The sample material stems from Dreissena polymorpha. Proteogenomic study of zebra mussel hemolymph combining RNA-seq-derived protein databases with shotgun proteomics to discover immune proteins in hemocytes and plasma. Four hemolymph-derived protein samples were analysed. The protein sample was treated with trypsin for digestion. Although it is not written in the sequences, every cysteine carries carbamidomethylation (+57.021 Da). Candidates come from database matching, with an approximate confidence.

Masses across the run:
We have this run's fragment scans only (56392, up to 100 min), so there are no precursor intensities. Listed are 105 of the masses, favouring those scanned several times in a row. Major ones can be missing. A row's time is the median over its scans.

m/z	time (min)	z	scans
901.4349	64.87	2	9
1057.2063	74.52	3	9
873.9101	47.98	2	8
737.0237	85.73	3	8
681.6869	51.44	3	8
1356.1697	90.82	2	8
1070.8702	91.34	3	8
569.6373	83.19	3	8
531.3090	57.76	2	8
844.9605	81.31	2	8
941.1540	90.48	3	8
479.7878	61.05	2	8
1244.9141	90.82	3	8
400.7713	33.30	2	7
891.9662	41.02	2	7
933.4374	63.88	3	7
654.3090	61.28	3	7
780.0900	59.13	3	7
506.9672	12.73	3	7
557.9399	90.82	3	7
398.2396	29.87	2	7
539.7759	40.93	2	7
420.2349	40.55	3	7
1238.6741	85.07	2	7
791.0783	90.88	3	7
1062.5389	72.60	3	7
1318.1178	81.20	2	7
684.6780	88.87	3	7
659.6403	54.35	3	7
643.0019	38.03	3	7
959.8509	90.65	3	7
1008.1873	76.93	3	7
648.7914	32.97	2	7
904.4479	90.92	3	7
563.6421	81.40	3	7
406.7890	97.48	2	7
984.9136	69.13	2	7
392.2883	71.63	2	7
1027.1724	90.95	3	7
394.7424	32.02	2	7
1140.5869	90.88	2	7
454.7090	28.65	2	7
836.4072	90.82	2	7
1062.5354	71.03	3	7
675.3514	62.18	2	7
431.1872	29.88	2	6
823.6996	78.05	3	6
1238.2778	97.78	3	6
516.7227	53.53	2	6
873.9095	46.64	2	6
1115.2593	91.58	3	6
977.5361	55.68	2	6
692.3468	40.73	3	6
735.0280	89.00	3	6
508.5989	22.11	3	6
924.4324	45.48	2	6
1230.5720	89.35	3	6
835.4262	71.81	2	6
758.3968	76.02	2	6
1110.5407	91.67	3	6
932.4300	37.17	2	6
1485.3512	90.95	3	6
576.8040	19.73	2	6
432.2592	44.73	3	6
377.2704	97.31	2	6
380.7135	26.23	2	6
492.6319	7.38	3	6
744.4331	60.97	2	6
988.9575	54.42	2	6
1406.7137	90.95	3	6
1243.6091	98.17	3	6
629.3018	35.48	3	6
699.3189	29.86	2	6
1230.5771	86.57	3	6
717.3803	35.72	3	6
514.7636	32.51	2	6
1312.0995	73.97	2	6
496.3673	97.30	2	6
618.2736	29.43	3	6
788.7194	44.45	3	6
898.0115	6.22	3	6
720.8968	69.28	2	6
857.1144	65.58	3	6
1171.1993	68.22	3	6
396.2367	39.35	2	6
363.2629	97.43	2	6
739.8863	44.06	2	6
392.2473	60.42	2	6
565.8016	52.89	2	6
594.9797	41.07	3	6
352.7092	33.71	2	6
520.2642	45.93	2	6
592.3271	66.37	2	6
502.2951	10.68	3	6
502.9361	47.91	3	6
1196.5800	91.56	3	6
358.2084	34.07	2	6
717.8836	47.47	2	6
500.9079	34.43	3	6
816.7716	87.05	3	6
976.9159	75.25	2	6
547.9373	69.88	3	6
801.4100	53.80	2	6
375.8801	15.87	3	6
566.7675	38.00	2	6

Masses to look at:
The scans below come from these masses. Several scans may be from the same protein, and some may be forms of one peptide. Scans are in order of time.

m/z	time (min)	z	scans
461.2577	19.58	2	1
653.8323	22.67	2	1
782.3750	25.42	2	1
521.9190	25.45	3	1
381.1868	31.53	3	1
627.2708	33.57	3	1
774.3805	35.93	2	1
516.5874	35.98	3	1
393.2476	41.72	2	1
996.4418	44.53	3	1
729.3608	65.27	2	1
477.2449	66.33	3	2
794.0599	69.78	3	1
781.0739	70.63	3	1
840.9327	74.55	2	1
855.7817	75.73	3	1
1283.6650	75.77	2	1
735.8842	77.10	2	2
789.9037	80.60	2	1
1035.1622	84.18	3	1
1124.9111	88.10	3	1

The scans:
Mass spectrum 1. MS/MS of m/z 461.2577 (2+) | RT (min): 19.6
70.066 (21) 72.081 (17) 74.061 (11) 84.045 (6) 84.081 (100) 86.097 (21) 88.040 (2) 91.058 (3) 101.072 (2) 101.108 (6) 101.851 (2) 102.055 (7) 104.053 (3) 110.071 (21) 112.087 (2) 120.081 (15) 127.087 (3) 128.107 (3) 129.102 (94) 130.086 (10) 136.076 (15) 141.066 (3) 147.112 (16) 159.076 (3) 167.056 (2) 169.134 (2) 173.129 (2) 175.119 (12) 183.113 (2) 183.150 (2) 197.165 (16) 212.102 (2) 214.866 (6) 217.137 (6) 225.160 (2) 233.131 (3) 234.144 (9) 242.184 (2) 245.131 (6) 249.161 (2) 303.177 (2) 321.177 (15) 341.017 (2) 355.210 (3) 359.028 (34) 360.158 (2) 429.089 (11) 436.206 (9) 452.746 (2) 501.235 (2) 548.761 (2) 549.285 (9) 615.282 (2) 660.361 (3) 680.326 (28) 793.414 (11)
Assigned peaks: 147.11 y1; 234.14 y2; 321.18 y3; 436.21 y4; 549.29 y5; 680.33 y6; 793.41 y7; 242.18 b2; 129.10 y1-H2O; 130.09 y1-NH3; 225.16 b2-NH3; 355.21 b3-H2O; 101.11 a1; 452.75 parent-NH3++; 360.16 int MLD; 84.08 imm(K-NH3); 86.10 imm(L/I); 88.04 imm(D); 104.05 imm(M)
Interpretation: KIMLDSSK - 99%
Protein: Trifunctional enzyme subunit beta, mitochondrial (DPMN_081058, A0A9D3Y8A4)

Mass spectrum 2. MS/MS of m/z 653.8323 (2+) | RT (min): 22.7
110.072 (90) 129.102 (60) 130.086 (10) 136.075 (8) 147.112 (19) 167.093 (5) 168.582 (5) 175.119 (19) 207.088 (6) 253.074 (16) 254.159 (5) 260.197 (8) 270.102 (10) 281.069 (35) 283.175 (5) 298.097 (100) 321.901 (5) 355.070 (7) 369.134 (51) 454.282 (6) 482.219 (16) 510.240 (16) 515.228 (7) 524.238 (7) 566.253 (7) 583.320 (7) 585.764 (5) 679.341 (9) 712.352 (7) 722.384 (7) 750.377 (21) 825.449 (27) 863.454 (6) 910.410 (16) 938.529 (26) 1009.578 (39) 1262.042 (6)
Assigned peaks: 147.11 y1; 260.20 y2; 454.28 y4; 583.32 y5; 825.45 y7; 938.53 y8; 1009.58 y9; 298.10 b2; 369.13 b3; 482.22 b4; 910.41 b8; 524.24 b9++; 129.10 y1-H2O; 130.09 y1-NH3; 515.23 b9-H2O++; 270.10 a2; 110.07 imm(H)
Interpretation: CHAIIEEGHIK - 99%
Protein: LIM zinc-binding domain-containing protein (DPMN_151155, A0A9D4J712)

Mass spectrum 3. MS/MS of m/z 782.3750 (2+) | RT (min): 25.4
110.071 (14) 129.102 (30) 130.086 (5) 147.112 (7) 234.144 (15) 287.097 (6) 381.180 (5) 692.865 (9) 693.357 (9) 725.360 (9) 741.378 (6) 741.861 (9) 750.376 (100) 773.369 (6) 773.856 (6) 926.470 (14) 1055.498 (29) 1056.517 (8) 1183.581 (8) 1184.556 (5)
Assigned peaks: 147.11 y1; 234.14 y2; 381.18 y3; 287.10 b3; 926.47 b9; 1055.50 b10; 1183.58 b11; 129.10 y1-H2O; 130.09 y1-NH3; 750.38 parent-CH4SO++; 773.37 parent-H2O++; 773.86 parent-NH3++
Interpretation: DNGVRPSSLEQM(+15.99)SK - 90%
Protein: Trifunctional enzyme subunit beta, mitochondrial (DPMN_081058, A0A9D3Y8A4)

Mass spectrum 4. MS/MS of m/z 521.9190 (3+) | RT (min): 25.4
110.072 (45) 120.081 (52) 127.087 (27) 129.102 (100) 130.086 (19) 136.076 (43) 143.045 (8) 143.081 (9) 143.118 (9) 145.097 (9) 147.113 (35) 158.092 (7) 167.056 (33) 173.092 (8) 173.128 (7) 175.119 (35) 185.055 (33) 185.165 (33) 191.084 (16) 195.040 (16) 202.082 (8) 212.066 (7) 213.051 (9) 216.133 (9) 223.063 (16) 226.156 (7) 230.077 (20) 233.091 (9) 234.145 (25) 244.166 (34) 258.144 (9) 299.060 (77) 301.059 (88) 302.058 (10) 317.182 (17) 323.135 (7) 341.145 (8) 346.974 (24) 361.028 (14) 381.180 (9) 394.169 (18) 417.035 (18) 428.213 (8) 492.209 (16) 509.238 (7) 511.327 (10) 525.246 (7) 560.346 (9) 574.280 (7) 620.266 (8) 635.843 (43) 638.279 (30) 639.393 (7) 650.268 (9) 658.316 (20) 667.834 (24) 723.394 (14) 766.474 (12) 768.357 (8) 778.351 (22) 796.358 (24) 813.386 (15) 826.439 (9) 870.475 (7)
Same neutral mass as scan 3, at another charge and at about the same time. Shared peaks include scan 3's y1, y2 and y3.
Assigned peaks: 147.11 y1; 234.15 y2; 381.18 y3; 509.24 y4; 638.28 y5; 667.83 y12++; 230.08 b2; 813.39 b8; 129.10 y1-H2O; 130.09 y1-NH3; 216.13 y2-H2O; 317.18 y3-CH4SO; 492.21 y4-NH3; 574.28 y5-CH4SO; 620.27 y5-H2O; 635.84 y12-CH4SO++; 212.07 b2-H2O; 213.05 b2-NH3; 525.25 b5-NH3; 796.36 b8-NH3; 202.08 a2
Interpretation: DNGVRPSSLEQM(+15.99)SK - 99%
Protein: Trifunctional enzyme subunit beta, mitochondrial (DPMN_081058, A0A9D3Y8A4)

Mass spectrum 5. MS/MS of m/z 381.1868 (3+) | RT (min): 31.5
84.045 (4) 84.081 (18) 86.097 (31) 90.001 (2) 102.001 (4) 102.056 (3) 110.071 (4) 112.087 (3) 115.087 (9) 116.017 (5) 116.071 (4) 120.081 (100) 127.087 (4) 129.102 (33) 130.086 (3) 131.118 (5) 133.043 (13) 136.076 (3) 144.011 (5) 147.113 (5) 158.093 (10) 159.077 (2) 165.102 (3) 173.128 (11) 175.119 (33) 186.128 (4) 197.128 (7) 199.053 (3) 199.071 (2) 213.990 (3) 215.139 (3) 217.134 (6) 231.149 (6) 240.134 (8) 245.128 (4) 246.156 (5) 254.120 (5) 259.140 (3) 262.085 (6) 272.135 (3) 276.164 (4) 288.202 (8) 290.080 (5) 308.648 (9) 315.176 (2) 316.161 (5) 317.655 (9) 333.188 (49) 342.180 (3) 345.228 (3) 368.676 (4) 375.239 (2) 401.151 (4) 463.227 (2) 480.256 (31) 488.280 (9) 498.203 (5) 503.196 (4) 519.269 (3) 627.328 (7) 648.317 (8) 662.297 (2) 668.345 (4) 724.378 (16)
Assigned peaks: 175.12 y1; 276.16 y2; 333.19 y3; 480.26 y4; 627.33 y5; 724.38 y6; 290.08 b2; 662.30 b5; 158.09 y1-NH3; 259.14 y2-NH3; 315.18 y3-H2O; 316.16 y3-NH3; 463.23 y4-NH3; 401.15 b3-NH3; 498.20 b4-NH3; 133.04 a1; 262.09 a2; 159.08 int GT; 217.13 int PF-CO; 245.13 int PF; 84.05 imm(E-H2O); 84.08 imm(K-NH3); 102.06 imm(E); 112.09 imm(R-NH3); 120.08 imm(F)
Interpretation: CEKPFFGTR - 99%
Protein: LIM zinc-binding domain-containing protein (DPMN_151155, A0A9D4J712)

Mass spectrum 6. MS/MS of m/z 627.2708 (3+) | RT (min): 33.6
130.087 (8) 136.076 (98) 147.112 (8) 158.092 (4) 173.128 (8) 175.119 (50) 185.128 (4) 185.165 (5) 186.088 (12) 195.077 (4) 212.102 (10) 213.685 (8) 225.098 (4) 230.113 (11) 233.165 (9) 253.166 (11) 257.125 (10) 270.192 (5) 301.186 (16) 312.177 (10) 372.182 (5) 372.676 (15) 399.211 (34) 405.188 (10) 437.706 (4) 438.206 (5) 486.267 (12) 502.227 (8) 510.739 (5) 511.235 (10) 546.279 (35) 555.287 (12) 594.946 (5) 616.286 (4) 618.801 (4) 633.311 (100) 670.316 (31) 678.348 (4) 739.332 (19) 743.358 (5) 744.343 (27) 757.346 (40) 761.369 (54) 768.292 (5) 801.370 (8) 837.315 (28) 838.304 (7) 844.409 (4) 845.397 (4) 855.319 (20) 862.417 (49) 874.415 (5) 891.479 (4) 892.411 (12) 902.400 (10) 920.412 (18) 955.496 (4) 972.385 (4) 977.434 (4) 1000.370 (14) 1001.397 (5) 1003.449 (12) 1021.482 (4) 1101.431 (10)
Assigned peaks: -
Interpretation: not identified

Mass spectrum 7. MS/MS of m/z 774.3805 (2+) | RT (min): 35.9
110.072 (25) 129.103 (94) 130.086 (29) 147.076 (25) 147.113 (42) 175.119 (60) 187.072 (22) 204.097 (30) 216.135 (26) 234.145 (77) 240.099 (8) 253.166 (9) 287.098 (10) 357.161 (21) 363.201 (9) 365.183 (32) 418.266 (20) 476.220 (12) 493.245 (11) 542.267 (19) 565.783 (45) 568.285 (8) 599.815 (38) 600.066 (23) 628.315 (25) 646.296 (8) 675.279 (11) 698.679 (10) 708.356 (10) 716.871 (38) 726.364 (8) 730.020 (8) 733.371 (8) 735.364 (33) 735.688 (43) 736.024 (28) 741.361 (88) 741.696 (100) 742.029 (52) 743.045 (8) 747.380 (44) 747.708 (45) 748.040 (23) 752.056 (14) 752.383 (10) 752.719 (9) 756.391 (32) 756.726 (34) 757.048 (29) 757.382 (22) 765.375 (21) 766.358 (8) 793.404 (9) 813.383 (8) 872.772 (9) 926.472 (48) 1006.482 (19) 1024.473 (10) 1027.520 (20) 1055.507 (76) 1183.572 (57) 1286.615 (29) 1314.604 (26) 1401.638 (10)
Relative to scan 4, this peptide measures about 15.99 Da lighter. Shared peaks include scan 4's b8, y1 and y2. Moved by the same mass: that scan's y3 to 365.18, y4 to 493.25.
Assigned peaks: 147.11 y1; 234.15 y2; 365.18 y3; 493.25 y4; 735.36 y6; 1006.48 y9; 716.87 y13++; 287.10 b3; 542.27 b5; 726.36 b7; 813.38 b8; 926.47 b9; 1055.51 b10; 1183.57 b11; 1314.60 b12; 1401.64 b13; 129.10 y1-H2O; 130.09 y1-NH3; 216.14 y2-H2O; 476.22 y4-NH3; 708.36 b7-H2O; 1027.52 a10; 1286.62 a12; 765.38 parent-H2O++
Interpretation: DNGVRPSSLEQMSK - 99%
Protein: Trifunctional enzyme subunit beta, mitochondrial (DPMN_081058, A0A9D3Y8A4)

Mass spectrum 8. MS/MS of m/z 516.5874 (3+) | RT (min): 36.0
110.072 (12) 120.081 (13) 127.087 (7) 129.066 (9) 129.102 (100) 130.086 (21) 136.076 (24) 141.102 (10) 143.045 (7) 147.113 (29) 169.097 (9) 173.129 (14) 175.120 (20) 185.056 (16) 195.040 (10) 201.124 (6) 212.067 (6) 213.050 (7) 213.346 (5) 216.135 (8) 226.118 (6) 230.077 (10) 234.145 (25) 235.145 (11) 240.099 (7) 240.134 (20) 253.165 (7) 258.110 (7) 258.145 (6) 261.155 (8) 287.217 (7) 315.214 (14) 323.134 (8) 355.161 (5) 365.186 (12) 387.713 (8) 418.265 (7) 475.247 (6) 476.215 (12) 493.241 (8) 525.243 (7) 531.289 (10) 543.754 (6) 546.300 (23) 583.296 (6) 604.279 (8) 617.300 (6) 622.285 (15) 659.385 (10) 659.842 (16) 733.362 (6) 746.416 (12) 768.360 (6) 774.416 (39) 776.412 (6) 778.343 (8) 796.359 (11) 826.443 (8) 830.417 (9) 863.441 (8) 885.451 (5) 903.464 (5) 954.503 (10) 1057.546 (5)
The same neutral mass as scan 7, in a different charge state and at about the same time. The peaks in common include that scan's y1, y2, y3 and y4.
Assigned peaks: 147.11 y1; 234.15 y2; 365.19 y3; 493.24 y4; 622.29 y5; 659.84 y12++; 230.08 b2; 129.10 y1-H2O; 130.09 y1-NH3; 216.14 y2-H2O; 476.22 y4-NH3; 604.28 y5-H2O; 212.07 b2-H2O; 213.05 b2-NH3; 525.24 b5-NH3; 796.36 b8-NH3
Interpretation: DNGVRPSSLEQMSK - 90%
Protein: Trifunctional enzyme subunit beta, mitochondrial (DPMN_081058, A0A9D3Y8A4)

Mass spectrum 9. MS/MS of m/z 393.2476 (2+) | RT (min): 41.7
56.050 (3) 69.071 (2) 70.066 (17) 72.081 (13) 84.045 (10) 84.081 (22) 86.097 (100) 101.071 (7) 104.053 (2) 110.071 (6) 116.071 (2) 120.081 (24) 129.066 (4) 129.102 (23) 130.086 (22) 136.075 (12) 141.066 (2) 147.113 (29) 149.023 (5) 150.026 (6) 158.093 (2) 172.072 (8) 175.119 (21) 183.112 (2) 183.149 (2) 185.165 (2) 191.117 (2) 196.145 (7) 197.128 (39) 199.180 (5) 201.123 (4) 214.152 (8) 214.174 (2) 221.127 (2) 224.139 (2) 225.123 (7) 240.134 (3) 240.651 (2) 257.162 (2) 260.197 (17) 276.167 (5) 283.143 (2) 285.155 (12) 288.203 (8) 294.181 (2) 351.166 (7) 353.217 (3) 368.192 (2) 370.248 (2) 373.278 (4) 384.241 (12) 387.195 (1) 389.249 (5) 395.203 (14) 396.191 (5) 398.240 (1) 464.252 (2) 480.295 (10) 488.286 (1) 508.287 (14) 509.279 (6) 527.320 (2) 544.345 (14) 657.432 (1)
Assigned peaks: 147.11 y1; 260.20 y2; 373.28 y3; 544.35 y5; 657.43 y6; 129.10 y1-H2O; 130.09 y1-NH3; 527.32 y5-NH3; 224.14 b2-H2O; 225.12 b2-NH3; 395.20 b4-H2O; 396.19 b4-NH3; 508.29 b5-H2O; 101.07 a1; 214.15 a2; 384.24 parent-H2O++; 172.07 int GN; 285.16 int LGN; 398.24 int LGNI; 84.05 imm(Q-NH3); 84.08 imm(K-NH3); 86.10 imm(L/I)
Interpretation: QLGNILK - 98%
Protein: Exportin-1 (DPMN_071396, A0A9D4BW74)

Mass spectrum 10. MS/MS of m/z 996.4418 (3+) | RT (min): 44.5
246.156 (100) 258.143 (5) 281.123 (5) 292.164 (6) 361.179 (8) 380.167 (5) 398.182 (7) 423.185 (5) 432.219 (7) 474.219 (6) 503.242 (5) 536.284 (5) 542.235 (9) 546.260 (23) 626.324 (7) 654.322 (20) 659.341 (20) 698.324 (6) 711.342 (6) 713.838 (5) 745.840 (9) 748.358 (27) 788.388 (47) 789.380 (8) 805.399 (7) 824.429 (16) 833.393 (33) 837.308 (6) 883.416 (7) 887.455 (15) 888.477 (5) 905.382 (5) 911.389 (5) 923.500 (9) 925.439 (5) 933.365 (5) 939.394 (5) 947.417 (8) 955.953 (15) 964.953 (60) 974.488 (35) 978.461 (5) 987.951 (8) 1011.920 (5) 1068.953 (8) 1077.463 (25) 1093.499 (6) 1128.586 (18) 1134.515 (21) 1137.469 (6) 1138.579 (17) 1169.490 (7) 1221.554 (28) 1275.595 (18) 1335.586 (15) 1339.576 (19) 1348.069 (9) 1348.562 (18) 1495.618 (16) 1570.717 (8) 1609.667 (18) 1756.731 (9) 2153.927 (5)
Assigned peaks: 246.16 y2; 361.18 y3; 432.22 y4; 546.26 y5; 659.34 y6; 788.39 y7; 887.46 y8; 974.49 y9; 1134.52 y10; 1221.55 y11; 1335.59 y12; 1495.62 y13; 1609.67 y14; 1756.73 y15; 2153.93 y18; 1077.46 y18++; 1348.07 y23++; 292.16 b2; 833.39 b7; 1093.50 b9; 1068.95 y18-NH3++; 1137.47 y19-NH3++; 1339.58 y23-NH3++; 805.40 a7; 398.18 int HPY; 1348.56 y23++ iso1
Interpretation: YKGEAFHPYHFNCNSCSVELNADAR at M+1 - 99%
Protein: LIM zinc-binding domain-containing protein (DPMN_151155, A0A9D4J712)

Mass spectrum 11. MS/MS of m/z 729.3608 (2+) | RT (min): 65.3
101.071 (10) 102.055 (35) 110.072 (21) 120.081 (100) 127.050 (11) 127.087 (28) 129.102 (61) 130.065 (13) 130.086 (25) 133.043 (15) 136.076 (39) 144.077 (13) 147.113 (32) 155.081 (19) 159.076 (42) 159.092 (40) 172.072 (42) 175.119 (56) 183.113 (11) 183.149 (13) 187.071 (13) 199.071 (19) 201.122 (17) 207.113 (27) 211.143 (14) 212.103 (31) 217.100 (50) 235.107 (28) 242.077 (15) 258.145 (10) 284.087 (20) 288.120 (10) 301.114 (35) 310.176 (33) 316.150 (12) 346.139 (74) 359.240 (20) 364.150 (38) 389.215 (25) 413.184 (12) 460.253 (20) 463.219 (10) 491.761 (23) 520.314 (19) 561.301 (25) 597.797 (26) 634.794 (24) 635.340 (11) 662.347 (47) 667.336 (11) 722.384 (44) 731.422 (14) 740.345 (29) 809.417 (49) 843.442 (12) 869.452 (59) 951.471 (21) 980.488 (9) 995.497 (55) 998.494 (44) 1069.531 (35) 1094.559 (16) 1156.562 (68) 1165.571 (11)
Assigned peaks: 147.11 y1; 389.22 y3; 460.25 y4; 561.30 y5; 662.35 y6; 809.42 y7; 995.50 y8; 1094.56 y9; 235.11 b2; 364.15 b3; 463.22 b4; 129.10 y1-H2O; 130.09 y1-NH3; 258.15 y2-NH3; 217.10 b2-H2O; 346.14 b3-H2O; 207.11 a2; 316.15 int SEV; 101.07 imm(Q); 102.06 imm(E); 120.08 imm(F); 159.09 imm(W)
Interpretation: FSEVWFTTANQK - 90%
Protein: Malectin domain-containing protein (DPMN_010685, A0A9D4N2H7)

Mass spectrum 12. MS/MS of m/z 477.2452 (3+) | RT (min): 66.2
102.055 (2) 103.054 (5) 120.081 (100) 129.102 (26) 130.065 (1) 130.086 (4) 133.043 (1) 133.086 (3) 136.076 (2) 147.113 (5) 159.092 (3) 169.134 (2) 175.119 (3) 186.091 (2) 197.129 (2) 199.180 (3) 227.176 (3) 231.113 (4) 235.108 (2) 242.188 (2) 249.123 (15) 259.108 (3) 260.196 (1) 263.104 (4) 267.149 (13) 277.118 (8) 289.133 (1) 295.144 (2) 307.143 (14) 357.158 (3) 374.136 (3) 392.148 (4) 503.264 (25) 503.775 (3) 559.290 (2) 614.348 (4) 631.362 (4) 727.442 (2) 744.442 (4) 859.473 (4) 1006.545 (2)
Assigned peaks: 147.11 y1; 307.14 y2; 503.26 y4; 631.36 y5; 744.44 y6; 859.47 y7; 1006.55 y8; 503.78 y8++; 295.14 b2; 129.10 y1-H2O; 130.09 y1-NH3; 289.13 y2-H2O; 559.29 y9-H2O++; 267.15 a2; 169.13 int PV-CO; 197.13 int PV; 235.11 int FD-CO; 242.19 int LK; 249.12 int FE-CO; 259.11 int FE-H2O; 263.10 int FD; 277.12 int FE; 357.16 int PVC; 374.14 int EFD-H2O; 392.15 int EFD; 102.06 imm(E); 120.08 imm(F); 133.04 imm(C(cam))
Interpretation: FFEFDLKPVCK - 99%
Protein: LIM zinc-binding domain-containing protein (DPMN_151155, A0A9D4J712)

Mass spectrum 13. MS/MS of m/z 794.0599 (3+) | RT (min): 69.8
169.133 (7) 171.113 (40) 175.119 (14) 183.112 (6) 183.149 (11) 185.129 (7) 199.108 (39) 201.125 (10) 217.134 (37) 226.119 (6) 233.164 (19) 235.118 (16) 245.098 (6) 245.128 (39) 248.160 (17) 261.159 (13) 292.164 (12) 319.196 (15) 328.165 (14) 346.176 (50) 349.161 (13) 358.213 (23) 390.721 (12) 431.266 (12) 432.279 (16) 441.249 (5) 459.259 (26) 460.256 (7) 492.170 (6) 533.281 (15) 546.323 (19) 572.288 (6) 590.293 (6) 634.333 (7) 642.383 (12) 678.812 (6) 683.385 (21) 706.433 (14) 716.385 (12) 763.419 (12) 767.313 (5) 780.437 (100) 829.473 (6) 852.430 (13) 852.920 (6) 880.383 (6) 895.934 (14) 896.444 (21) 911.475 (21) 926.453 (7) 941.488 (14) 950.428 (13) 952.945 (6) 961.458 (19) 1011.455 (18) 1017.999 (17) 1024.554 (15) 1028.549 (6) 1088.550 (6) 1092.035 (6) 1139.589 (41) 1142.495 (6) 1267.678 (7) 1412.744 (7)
Assigned peaks: 248.16 y2; 319.20 y3; 432.28 y4; 546.32 y5; 683.39 y6; 780.44 y7; 390.72 y7++; 911.48 y8; 1024.55 y9; 1139.59 y10; 1267.68 y11; 852.43 y15++; 895.93 y16++; 961.46 y17++; 1018.00 y18++; 199.11 b2; 346.18 b3; 459.26 b4; 590.29 b5; 950.43 b9; 678.81 b12++; 1412.74 y12-H2O; 952.95 y17-NH3++; 328.17 b3-H2O; 441.25 b4-H2O; 572.29 b5-H2O; 171.11 a2; 431.27 a4; 185.13 int LA; 217.13 int PF-CO; 233.16 int FL-CO; 235.12 int PH; 245.13 int PF; 261.16 int FL; 292.16 int YK; 349.16 int PHN; 358.21 int PFL; 533.28 int PHNLA; 634.33 int PHNLAT; 896.44 y16++ iso1
Interpretation: TPFLMSGTDYKDLMPHNLATK - 99%
Protein: Trifunctional enzyme subunit beta, mitochondrial (DPMN_081058, A0A9D3Y8A4)

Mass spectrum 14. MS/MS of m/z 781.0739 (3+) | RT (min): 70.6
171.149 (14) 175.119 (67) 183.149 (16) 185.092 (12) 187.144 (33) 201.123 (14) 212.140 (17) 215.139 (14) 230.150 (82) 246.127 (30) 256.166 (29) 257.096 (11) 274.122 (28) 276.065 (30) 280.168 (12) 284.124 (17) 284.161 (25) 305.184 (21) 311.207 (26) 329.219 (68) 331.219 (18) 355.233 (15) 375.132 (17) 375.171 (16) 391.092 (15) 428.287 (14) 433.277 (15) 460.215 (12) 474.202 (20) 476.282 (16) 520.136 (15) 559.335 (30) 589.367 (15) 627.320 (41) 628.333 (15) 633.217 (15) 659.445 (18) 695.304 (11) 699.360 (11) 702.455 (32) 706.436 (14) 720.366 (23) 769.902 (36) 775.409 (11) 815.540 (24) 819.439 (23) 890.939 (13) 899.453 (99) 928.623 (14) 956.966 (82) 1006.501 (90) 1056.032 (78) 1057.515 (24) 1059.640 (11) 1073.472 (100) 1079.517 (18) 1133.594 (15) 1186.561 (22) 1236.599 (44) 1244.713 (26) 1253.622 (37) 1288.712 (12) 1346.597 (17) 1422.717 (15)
Assigned peaks: -
Interpretation: unidentified

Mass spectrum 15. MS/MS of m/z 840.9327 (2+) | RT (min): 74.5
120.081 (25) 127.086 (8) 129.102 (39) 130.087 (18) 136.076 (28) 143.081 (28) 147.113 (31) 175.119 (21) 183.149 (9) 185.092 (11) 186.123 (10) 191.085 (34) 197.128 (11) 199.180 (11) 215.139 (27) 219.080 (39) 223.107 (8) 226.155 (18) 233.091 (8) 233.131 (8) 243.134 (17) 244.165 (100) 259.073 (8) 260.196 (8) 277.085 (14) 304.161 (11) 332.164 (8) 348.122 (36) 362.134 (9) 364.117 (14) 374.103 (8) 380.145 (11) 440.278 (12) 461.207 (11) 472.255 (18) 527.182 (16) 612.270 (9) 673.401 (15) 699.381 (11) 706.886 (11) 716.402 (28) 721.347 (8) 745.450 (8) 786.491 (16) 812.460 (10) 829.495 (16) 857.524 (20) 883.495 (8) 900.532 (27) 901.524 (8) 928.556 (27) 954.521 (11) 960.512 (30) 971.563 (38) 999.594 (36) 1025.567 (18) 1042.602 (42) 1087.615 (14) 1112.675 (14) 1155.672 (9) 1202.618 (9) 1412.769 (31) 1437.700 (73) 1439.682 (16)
Assigned peaks: 147.11 y1; 244.17 y2; 721.35 y6; 472.26 b4; 960.51 b8; 1437.70 b12; 129.10 y1-H2O; 130.09 y1-NH3; 226.16 y2-H2O; 120.08 imm(F)
Interpretation: SRLDIIFDTFNDPK - 90%
Protein: Tumor necrosis factor alpha-induced protein 8-like protein (DPMN_110394, A0A9D4QMV9)

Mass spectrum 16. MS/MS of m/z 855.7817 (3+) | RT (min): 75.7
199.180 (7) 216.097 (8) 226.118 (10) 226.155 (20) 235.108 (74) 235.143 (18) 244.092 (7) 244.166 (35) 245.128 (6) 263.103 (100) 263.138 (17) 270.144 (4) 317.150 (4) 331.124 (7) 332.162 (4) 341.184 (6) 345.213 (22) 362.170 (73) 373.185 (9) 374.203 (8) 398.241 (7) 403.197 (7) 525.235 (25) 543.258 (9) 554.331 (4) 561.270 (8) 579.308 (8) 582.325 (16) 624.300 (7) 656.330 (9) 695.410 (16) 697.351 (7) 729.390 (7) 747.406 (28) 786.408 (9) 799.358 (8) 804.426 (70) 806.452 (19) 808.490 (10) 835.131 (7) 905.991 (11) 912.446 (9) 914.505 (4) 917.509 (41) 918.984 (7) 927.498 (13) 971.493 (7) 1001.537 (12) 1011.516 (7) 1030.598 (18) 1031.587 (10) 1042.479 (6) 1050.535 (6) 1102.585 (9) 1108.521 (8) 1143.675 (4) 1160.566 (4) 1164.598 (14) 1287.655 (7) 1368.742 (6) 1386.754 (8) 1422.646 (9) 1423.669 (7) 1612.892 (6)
Assigned peaks: 244.17 y2; 345.21 y3; 579.31 y5; 747.41 y7; 374.20 y7++; 804.43 y8; 917.51 y9; 1030.60 y10; 1143.68 y11; 1386.75 y13; 806.45 y15++; 1102.59 y20++; 263.10 b2; 362.17 b3; 525.24 b4; 624.30 b5; 1422.65 b12; 226.16 y2-H2O; 398.24 y4-H2O; 729.39 y7-H2O; 786.41 y8-H2O; 1368.74 y13-H2O; 918.98 y17-H2O++; 235.11 a2; 216.10 int SQ; 226.12 int GPA; 235.14 int VY-CO; 244.09 int QD; 263.14 int VY; 270.14 int ATP; 331.12 int SQD; 332.16 int PAY; 341.18 int DPK; 403.20 int PAYA; 582.33 int PKDQL; 695.41 int PKDQLL
Interpretation: DFVYVSQDPKDQLLLGPAYATPK - 99%
Protein: Trifunctional enzyme subunit beta, mitochondrial (DPMN_081058, A0A9D3Y8A4)

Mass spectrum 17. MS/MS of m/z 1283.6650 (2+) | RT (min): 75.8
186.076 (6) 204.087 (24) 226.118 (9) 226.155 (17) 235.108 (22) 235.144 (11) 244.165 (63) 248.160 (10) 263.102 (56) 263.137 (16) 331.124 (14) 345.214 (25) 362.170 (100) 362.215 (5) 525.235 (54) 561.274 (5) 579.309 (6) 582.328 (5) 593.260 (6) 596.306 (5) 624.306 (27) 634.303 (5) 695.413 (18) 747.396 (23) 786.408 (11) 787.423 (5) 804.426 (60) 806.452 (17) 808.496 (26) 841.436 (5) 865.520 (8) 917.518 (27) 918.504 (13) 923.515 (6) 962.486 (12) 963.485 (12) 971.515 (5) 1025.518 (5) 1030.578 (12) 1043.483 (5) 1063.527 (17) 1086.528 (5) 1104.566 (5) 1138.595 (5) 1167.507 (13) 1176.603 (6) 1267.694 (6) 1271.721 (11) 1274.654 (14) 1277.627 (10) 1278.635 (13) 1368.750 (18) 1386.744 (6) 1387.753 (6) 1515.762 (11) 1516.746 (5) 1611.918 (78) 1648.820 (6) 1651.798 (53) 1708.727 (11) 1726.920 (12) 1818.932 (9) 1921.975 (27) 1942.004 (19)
Assigned peaks: 244.17 y2; 345.21 y3; 579.31 y5; 747.40 y7; 804.43 y8; 917.52 y9; 1030.58 y10; 1271.72 y12; 1386.74 y13; 1611.92 y15; 806.45 y15++; 1726.92 y16; 1942.00 y18; 971.52 y18++; 263.10 b2; 362.17 b3; 525.24 b4; 624.31 b5; 1648.82 b14; 1818.93 b16; 226.16 y2-H2O; 786.41 y8-H2O; 1368.75 y13-H2O; 235.11 a2; 596.31 a5; 1274.65 parent-NH3++; 226.12 int GPA; 235.14 int VY-CO; 263.14 int VY; 331.12 int SQD; 582.33 int PKDQL; 1387.75 y13 iso1
Interpretation: DFVYVSQDPKDQLLLGPAYATPK at M+1 - 99%
Protein: Trifunctional enzyme subunit beta, mitochondrial (DPMN_081058, A0A9D3Y8A4)

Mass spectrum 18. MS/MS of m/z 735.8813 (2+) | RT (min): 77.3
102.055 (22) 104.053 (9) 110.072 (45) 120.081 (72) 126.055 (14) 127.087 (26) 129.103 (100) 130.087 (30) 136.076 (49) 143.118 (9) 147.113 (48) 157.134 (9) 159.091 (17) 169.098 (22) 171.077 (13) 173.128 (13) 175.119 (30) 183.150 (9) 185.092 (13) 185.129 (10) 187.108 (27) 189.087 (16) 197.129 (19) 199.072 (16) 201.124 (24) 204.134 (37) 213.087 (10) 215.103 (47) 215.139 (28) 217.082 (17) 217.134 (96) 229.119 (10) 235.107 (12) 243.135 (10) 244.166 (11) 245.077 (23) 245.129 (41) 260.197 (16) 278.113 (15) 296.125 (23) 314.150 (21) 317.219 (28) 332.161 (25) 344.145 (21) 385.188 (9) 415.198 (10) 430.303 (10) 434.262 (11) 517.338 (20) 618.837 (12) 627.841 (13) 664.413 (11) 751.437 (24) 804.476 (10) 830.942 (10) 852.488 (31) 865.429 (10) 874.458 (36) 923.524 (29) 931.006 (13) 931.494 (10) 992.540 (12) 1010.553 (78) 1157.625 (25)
Assigned peaks: 147.11 y1; 204.13 y2; 317.22 y3; 430.30 y4; 517.34 y5; 664.41 y6; 751.44 y7; 852.49 y8; 923.52 y9; 1010.55 y10; 1157.63 y11; 627.84 y12++; 217.08 b2; 129.10 y1-H2O; 130.09 y1-NH3; 187.11 y2-NH3; 992.54 y10-H2O; 618.84 y12-H2O++; 199.07 b2-H2O; 296.13 b3-H2O; 102.06 a1; 189.09 a2; 314.15 int SPF-H2O; 332.16 int SPF; 120.08 imm(F)
Interpretation: ESPFSATSFSLLGK - 99%
Protein: Exportin-1 (DPMN_071396, A0A9D4BW74)

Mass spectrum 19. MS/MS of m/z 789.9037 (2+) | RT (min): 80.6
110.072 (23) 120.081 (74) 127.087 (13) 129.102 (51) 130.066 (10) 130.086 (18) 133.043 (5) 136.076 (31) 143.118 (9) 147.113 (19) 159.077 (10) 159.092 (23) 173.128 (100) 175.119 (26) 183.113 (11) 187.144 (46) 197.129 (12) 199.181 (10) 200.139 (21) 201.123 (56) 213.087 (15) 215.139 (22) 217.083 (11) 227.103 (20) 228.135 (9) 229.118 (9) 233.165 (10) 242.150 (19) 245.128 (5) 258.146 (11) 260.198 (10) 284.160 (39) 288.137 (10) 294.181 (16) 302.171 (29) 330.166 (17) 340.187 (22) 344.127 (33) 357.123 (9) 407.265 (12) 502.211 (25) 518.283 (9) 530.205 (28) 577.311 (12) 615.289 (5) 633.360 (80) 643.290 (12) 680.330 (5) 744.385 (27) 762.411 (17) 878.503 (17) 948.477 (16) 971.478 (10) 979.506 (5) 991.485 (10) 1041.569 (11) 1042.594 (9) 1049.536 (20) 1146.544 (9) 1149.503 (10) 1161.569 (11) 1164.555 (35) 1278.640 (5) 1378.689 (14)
Assigned peaks: 147.11 y1; 294.18 y2; 407.27 y3; 633.36 y5; 948.48 y7; 1049.54 y8; 1164.56 y9; 1378.69 y11; 201.12 b2; 302.17 b3; 129.10 y1-H2O; 130.09 y1-NH3; 1146.54 y9-H2O; 183.11 b2-H2O; 284.16 b3-H2O; 173.13 a2; 187.14 int IT-CO; 197.13 int IT-H2O; 215.14 int IT; 217.08 int DT; 227.10 int EP; 229.12 int LD; 288.14 int TW; 330.17 int TLD; 340.19 int PEL; 120.08 imm(F); 159.09 imm(W)
Interpretation: SITLDTWEPELFK - 99%
Protein: Uncharacterized protein (DPMN_130619, A0A9D4K1F3)

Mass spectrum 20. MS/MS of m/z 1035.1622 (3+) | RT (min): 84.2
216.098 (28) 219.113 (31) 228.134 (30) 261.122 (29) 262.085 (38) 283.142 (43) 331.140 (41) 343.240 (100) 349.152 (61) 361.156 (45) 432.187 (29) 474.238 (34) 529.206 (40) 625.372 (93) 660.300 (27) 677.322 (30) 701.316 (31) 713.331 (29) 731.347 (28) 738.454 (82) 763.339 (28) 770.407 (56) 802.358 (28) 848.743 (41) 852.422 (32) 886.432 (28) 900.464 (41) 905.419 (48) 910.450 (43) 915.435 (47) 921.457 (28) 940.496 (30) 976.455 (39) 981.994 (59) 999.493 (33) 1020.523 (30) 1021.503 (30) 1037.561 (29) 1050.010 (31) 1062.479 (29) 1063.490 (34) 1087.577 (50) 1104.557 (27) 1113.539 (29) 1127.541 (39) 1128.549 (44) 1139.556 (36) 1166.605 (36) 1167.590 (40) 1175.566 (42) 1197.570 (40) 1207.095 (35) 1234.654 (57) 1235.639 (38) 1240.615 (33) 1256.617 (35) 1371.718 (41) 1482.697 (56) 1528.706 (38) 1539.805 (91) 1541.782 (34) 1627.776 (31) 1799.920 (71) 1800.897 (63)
Assigned peaks: -
Interpretation: not identified

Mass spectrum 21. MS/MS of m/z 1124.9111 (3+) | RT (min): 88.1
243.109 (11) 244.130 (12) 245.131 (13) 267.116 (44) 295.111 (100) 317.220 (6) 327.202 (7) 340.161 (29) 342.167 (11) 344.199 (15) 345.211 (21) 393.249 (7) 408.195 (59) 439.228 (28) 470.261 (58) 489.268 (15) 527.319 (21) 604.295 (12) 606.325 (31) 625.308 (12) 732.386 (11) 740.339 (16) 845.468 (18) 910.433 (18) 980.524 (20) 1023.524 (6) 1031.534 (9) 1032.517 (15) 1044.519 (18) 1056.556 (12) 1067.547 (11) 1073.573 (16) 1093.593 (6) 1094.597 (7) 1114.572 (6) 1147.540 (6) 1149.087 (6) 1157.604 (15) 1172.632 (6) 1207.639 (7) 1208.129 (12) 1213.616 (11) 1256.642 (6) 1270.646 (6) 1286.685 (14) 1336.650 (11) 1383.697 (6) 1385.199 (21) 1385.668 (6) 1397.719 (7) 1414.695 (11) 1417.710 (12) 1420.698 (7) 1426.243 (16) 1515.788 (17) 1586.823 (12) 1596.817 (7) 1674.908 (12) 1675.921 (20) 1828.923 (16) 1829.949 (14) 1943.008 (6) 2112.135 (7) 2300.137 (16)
Assigned peaks: 317.22 y3; 489.27 y5; 245.13 y5++; 604.30 y6; 845.47 y8; 1073.57 y10; 1172.63 y11; 1286.69 y12; 1515.79 y14; 1586.82 y15; 1828.92 y17; 2112.14 y20; 1056.56 y20++; 1256.64 y23++; 1426.24 y26++; 295.11 b2; 408.20 b3; 732.39 b6; 1397.72 y13-NH3; 1417.71 y26-NH3++; 267.12 a2; 243.11 int NQ; 244.13 int KD; 340.16 int PNQ; 439.23 int PNQV; 625.31 int PNQVW
Interpretation: YMLLPNQVWDGIINQATQNVEVLKDGDAVK at M+1 - 40%; YMLLPN(+0.98)QVWDGIINQATQNVEVLKDGDAVK - 35%; YMLLPNQ(+0.98)VWDGIINQATQNVEVLKDGDAVK - 10%
Protein: Exportin-1 (DPMN_071396, A0A9D4BW74)

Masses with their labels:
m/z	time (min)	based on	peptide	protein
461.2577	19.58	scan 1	KIMLDSSK	Trifunctional enzyme subunit beta, mitochondrial (A0A9D3Y8A4)
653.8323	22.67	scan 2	CHAIIEEGHIK	LIM zinc-binding domain-containing protein (A0A9D4J712)
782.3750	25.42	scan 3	DNGVRPSSLEQM(+15.99)SK	Trifunctional enzyme subunit beta, mitochondrial (A0A9D3Y8A4)
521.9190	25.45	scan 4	DNGVRPSSLEQM(+15.99)SK	Trifunctional enzyme subunit beta, mitochondrial (A0A9D3Y8A4)
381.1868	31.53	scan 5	CEKPFFGTR	LIM zinc-binding domain-containing protein (A0A9D4J712)
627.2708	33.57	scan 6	unknown	-
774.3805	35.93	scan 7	DNGVRPSSLEQMSK	Trifunctional enzyme subunit beta, mitochondrial (A0A9D3Y8A4)
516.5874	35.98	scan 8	DNGVRPSSLEQMSK	Trifunctional enzyme subunit beta, mitochondrial (A0A9D3Y8A4)
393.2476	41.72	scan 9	QLGNILK	Exportin-1 (A0A9D4BW74)
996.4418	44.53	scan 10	YKGEAFHPYHFNCNSCSVELNADAR at M+1	LIM zinc-binding domain-containing protein (A0A9D4J712)
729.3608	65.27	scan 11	FSEVWFTTANQK	Malectin domain-containing protein (A0A9D4N2H7)
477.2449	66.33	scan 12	FFEFDLKPVCK	LIM zinc-binding domain-containing protein (A0A9D4J712)
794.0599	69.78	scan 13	TPFLMSGTDYKDLMPHNLATK	Trifunctional enzyme subunit beta, mitochondrial (A0A9D3Y8A4)
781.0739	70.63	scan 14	unknown	-
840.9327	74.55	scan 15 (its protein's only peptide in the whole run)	SRLDIIFDTFNDPK	Tumor necrosis factor alpha-induced protein 8-like protein (A0A9D4QMV9) (rests on one peptide)
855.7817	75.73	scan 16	DFVYVSQDPKDQLLLGPAYATPK	Trifunctional enzyme subunit beta, mitochondrial (A0A9D3Y8A4)
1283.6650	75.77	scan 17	DFVYVSQDPKDQLLLGPAYATPK at M+1	Trifunctional enzyme subunit beta, mitochondrial (A0A9D3Y8A4)
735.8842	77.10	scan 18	ESPFSATSFSLLGK	Exportin-1 (A0A9D4BW74)
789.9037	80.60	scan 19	SITLDTWEPELFK	Uncharacterized protein (A0A9D4K1F3)
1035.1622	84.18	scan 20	unknown	-
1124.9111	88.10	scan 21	YMLLPNQVWDGIINQATQNVEVLKDGDAVK at M+1 (modification uncertain)	Exportin-1 (A0A9D4BW74)

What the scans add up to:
- Scans 1, 3, 4, 7, 8, 13, 16 and 17: 4 peptides of Trifunctional enzyme subunit beta, mitochondrial (DPMN_081058, A0A9D3Y8A4). These scans cover residues 55-75, 174-181, 273-286 and 334-356 of its 403 residues.
- Scans 2, 5, 10 and 12: 4 peptides of LIM zinc-binding domain-containing protein (DPMN_151155, A0A9D4J712). These scans cover residues 1958-1993, 2042-2050 and 2111-2121 of its 2145 residues.
- Scans 9, 18 and 21: 3 peptides of Exportin-1 (DPMN_071396, A0A9D4BW74). These scans cover residues 378-391 and 650-686 of its 1066 residues.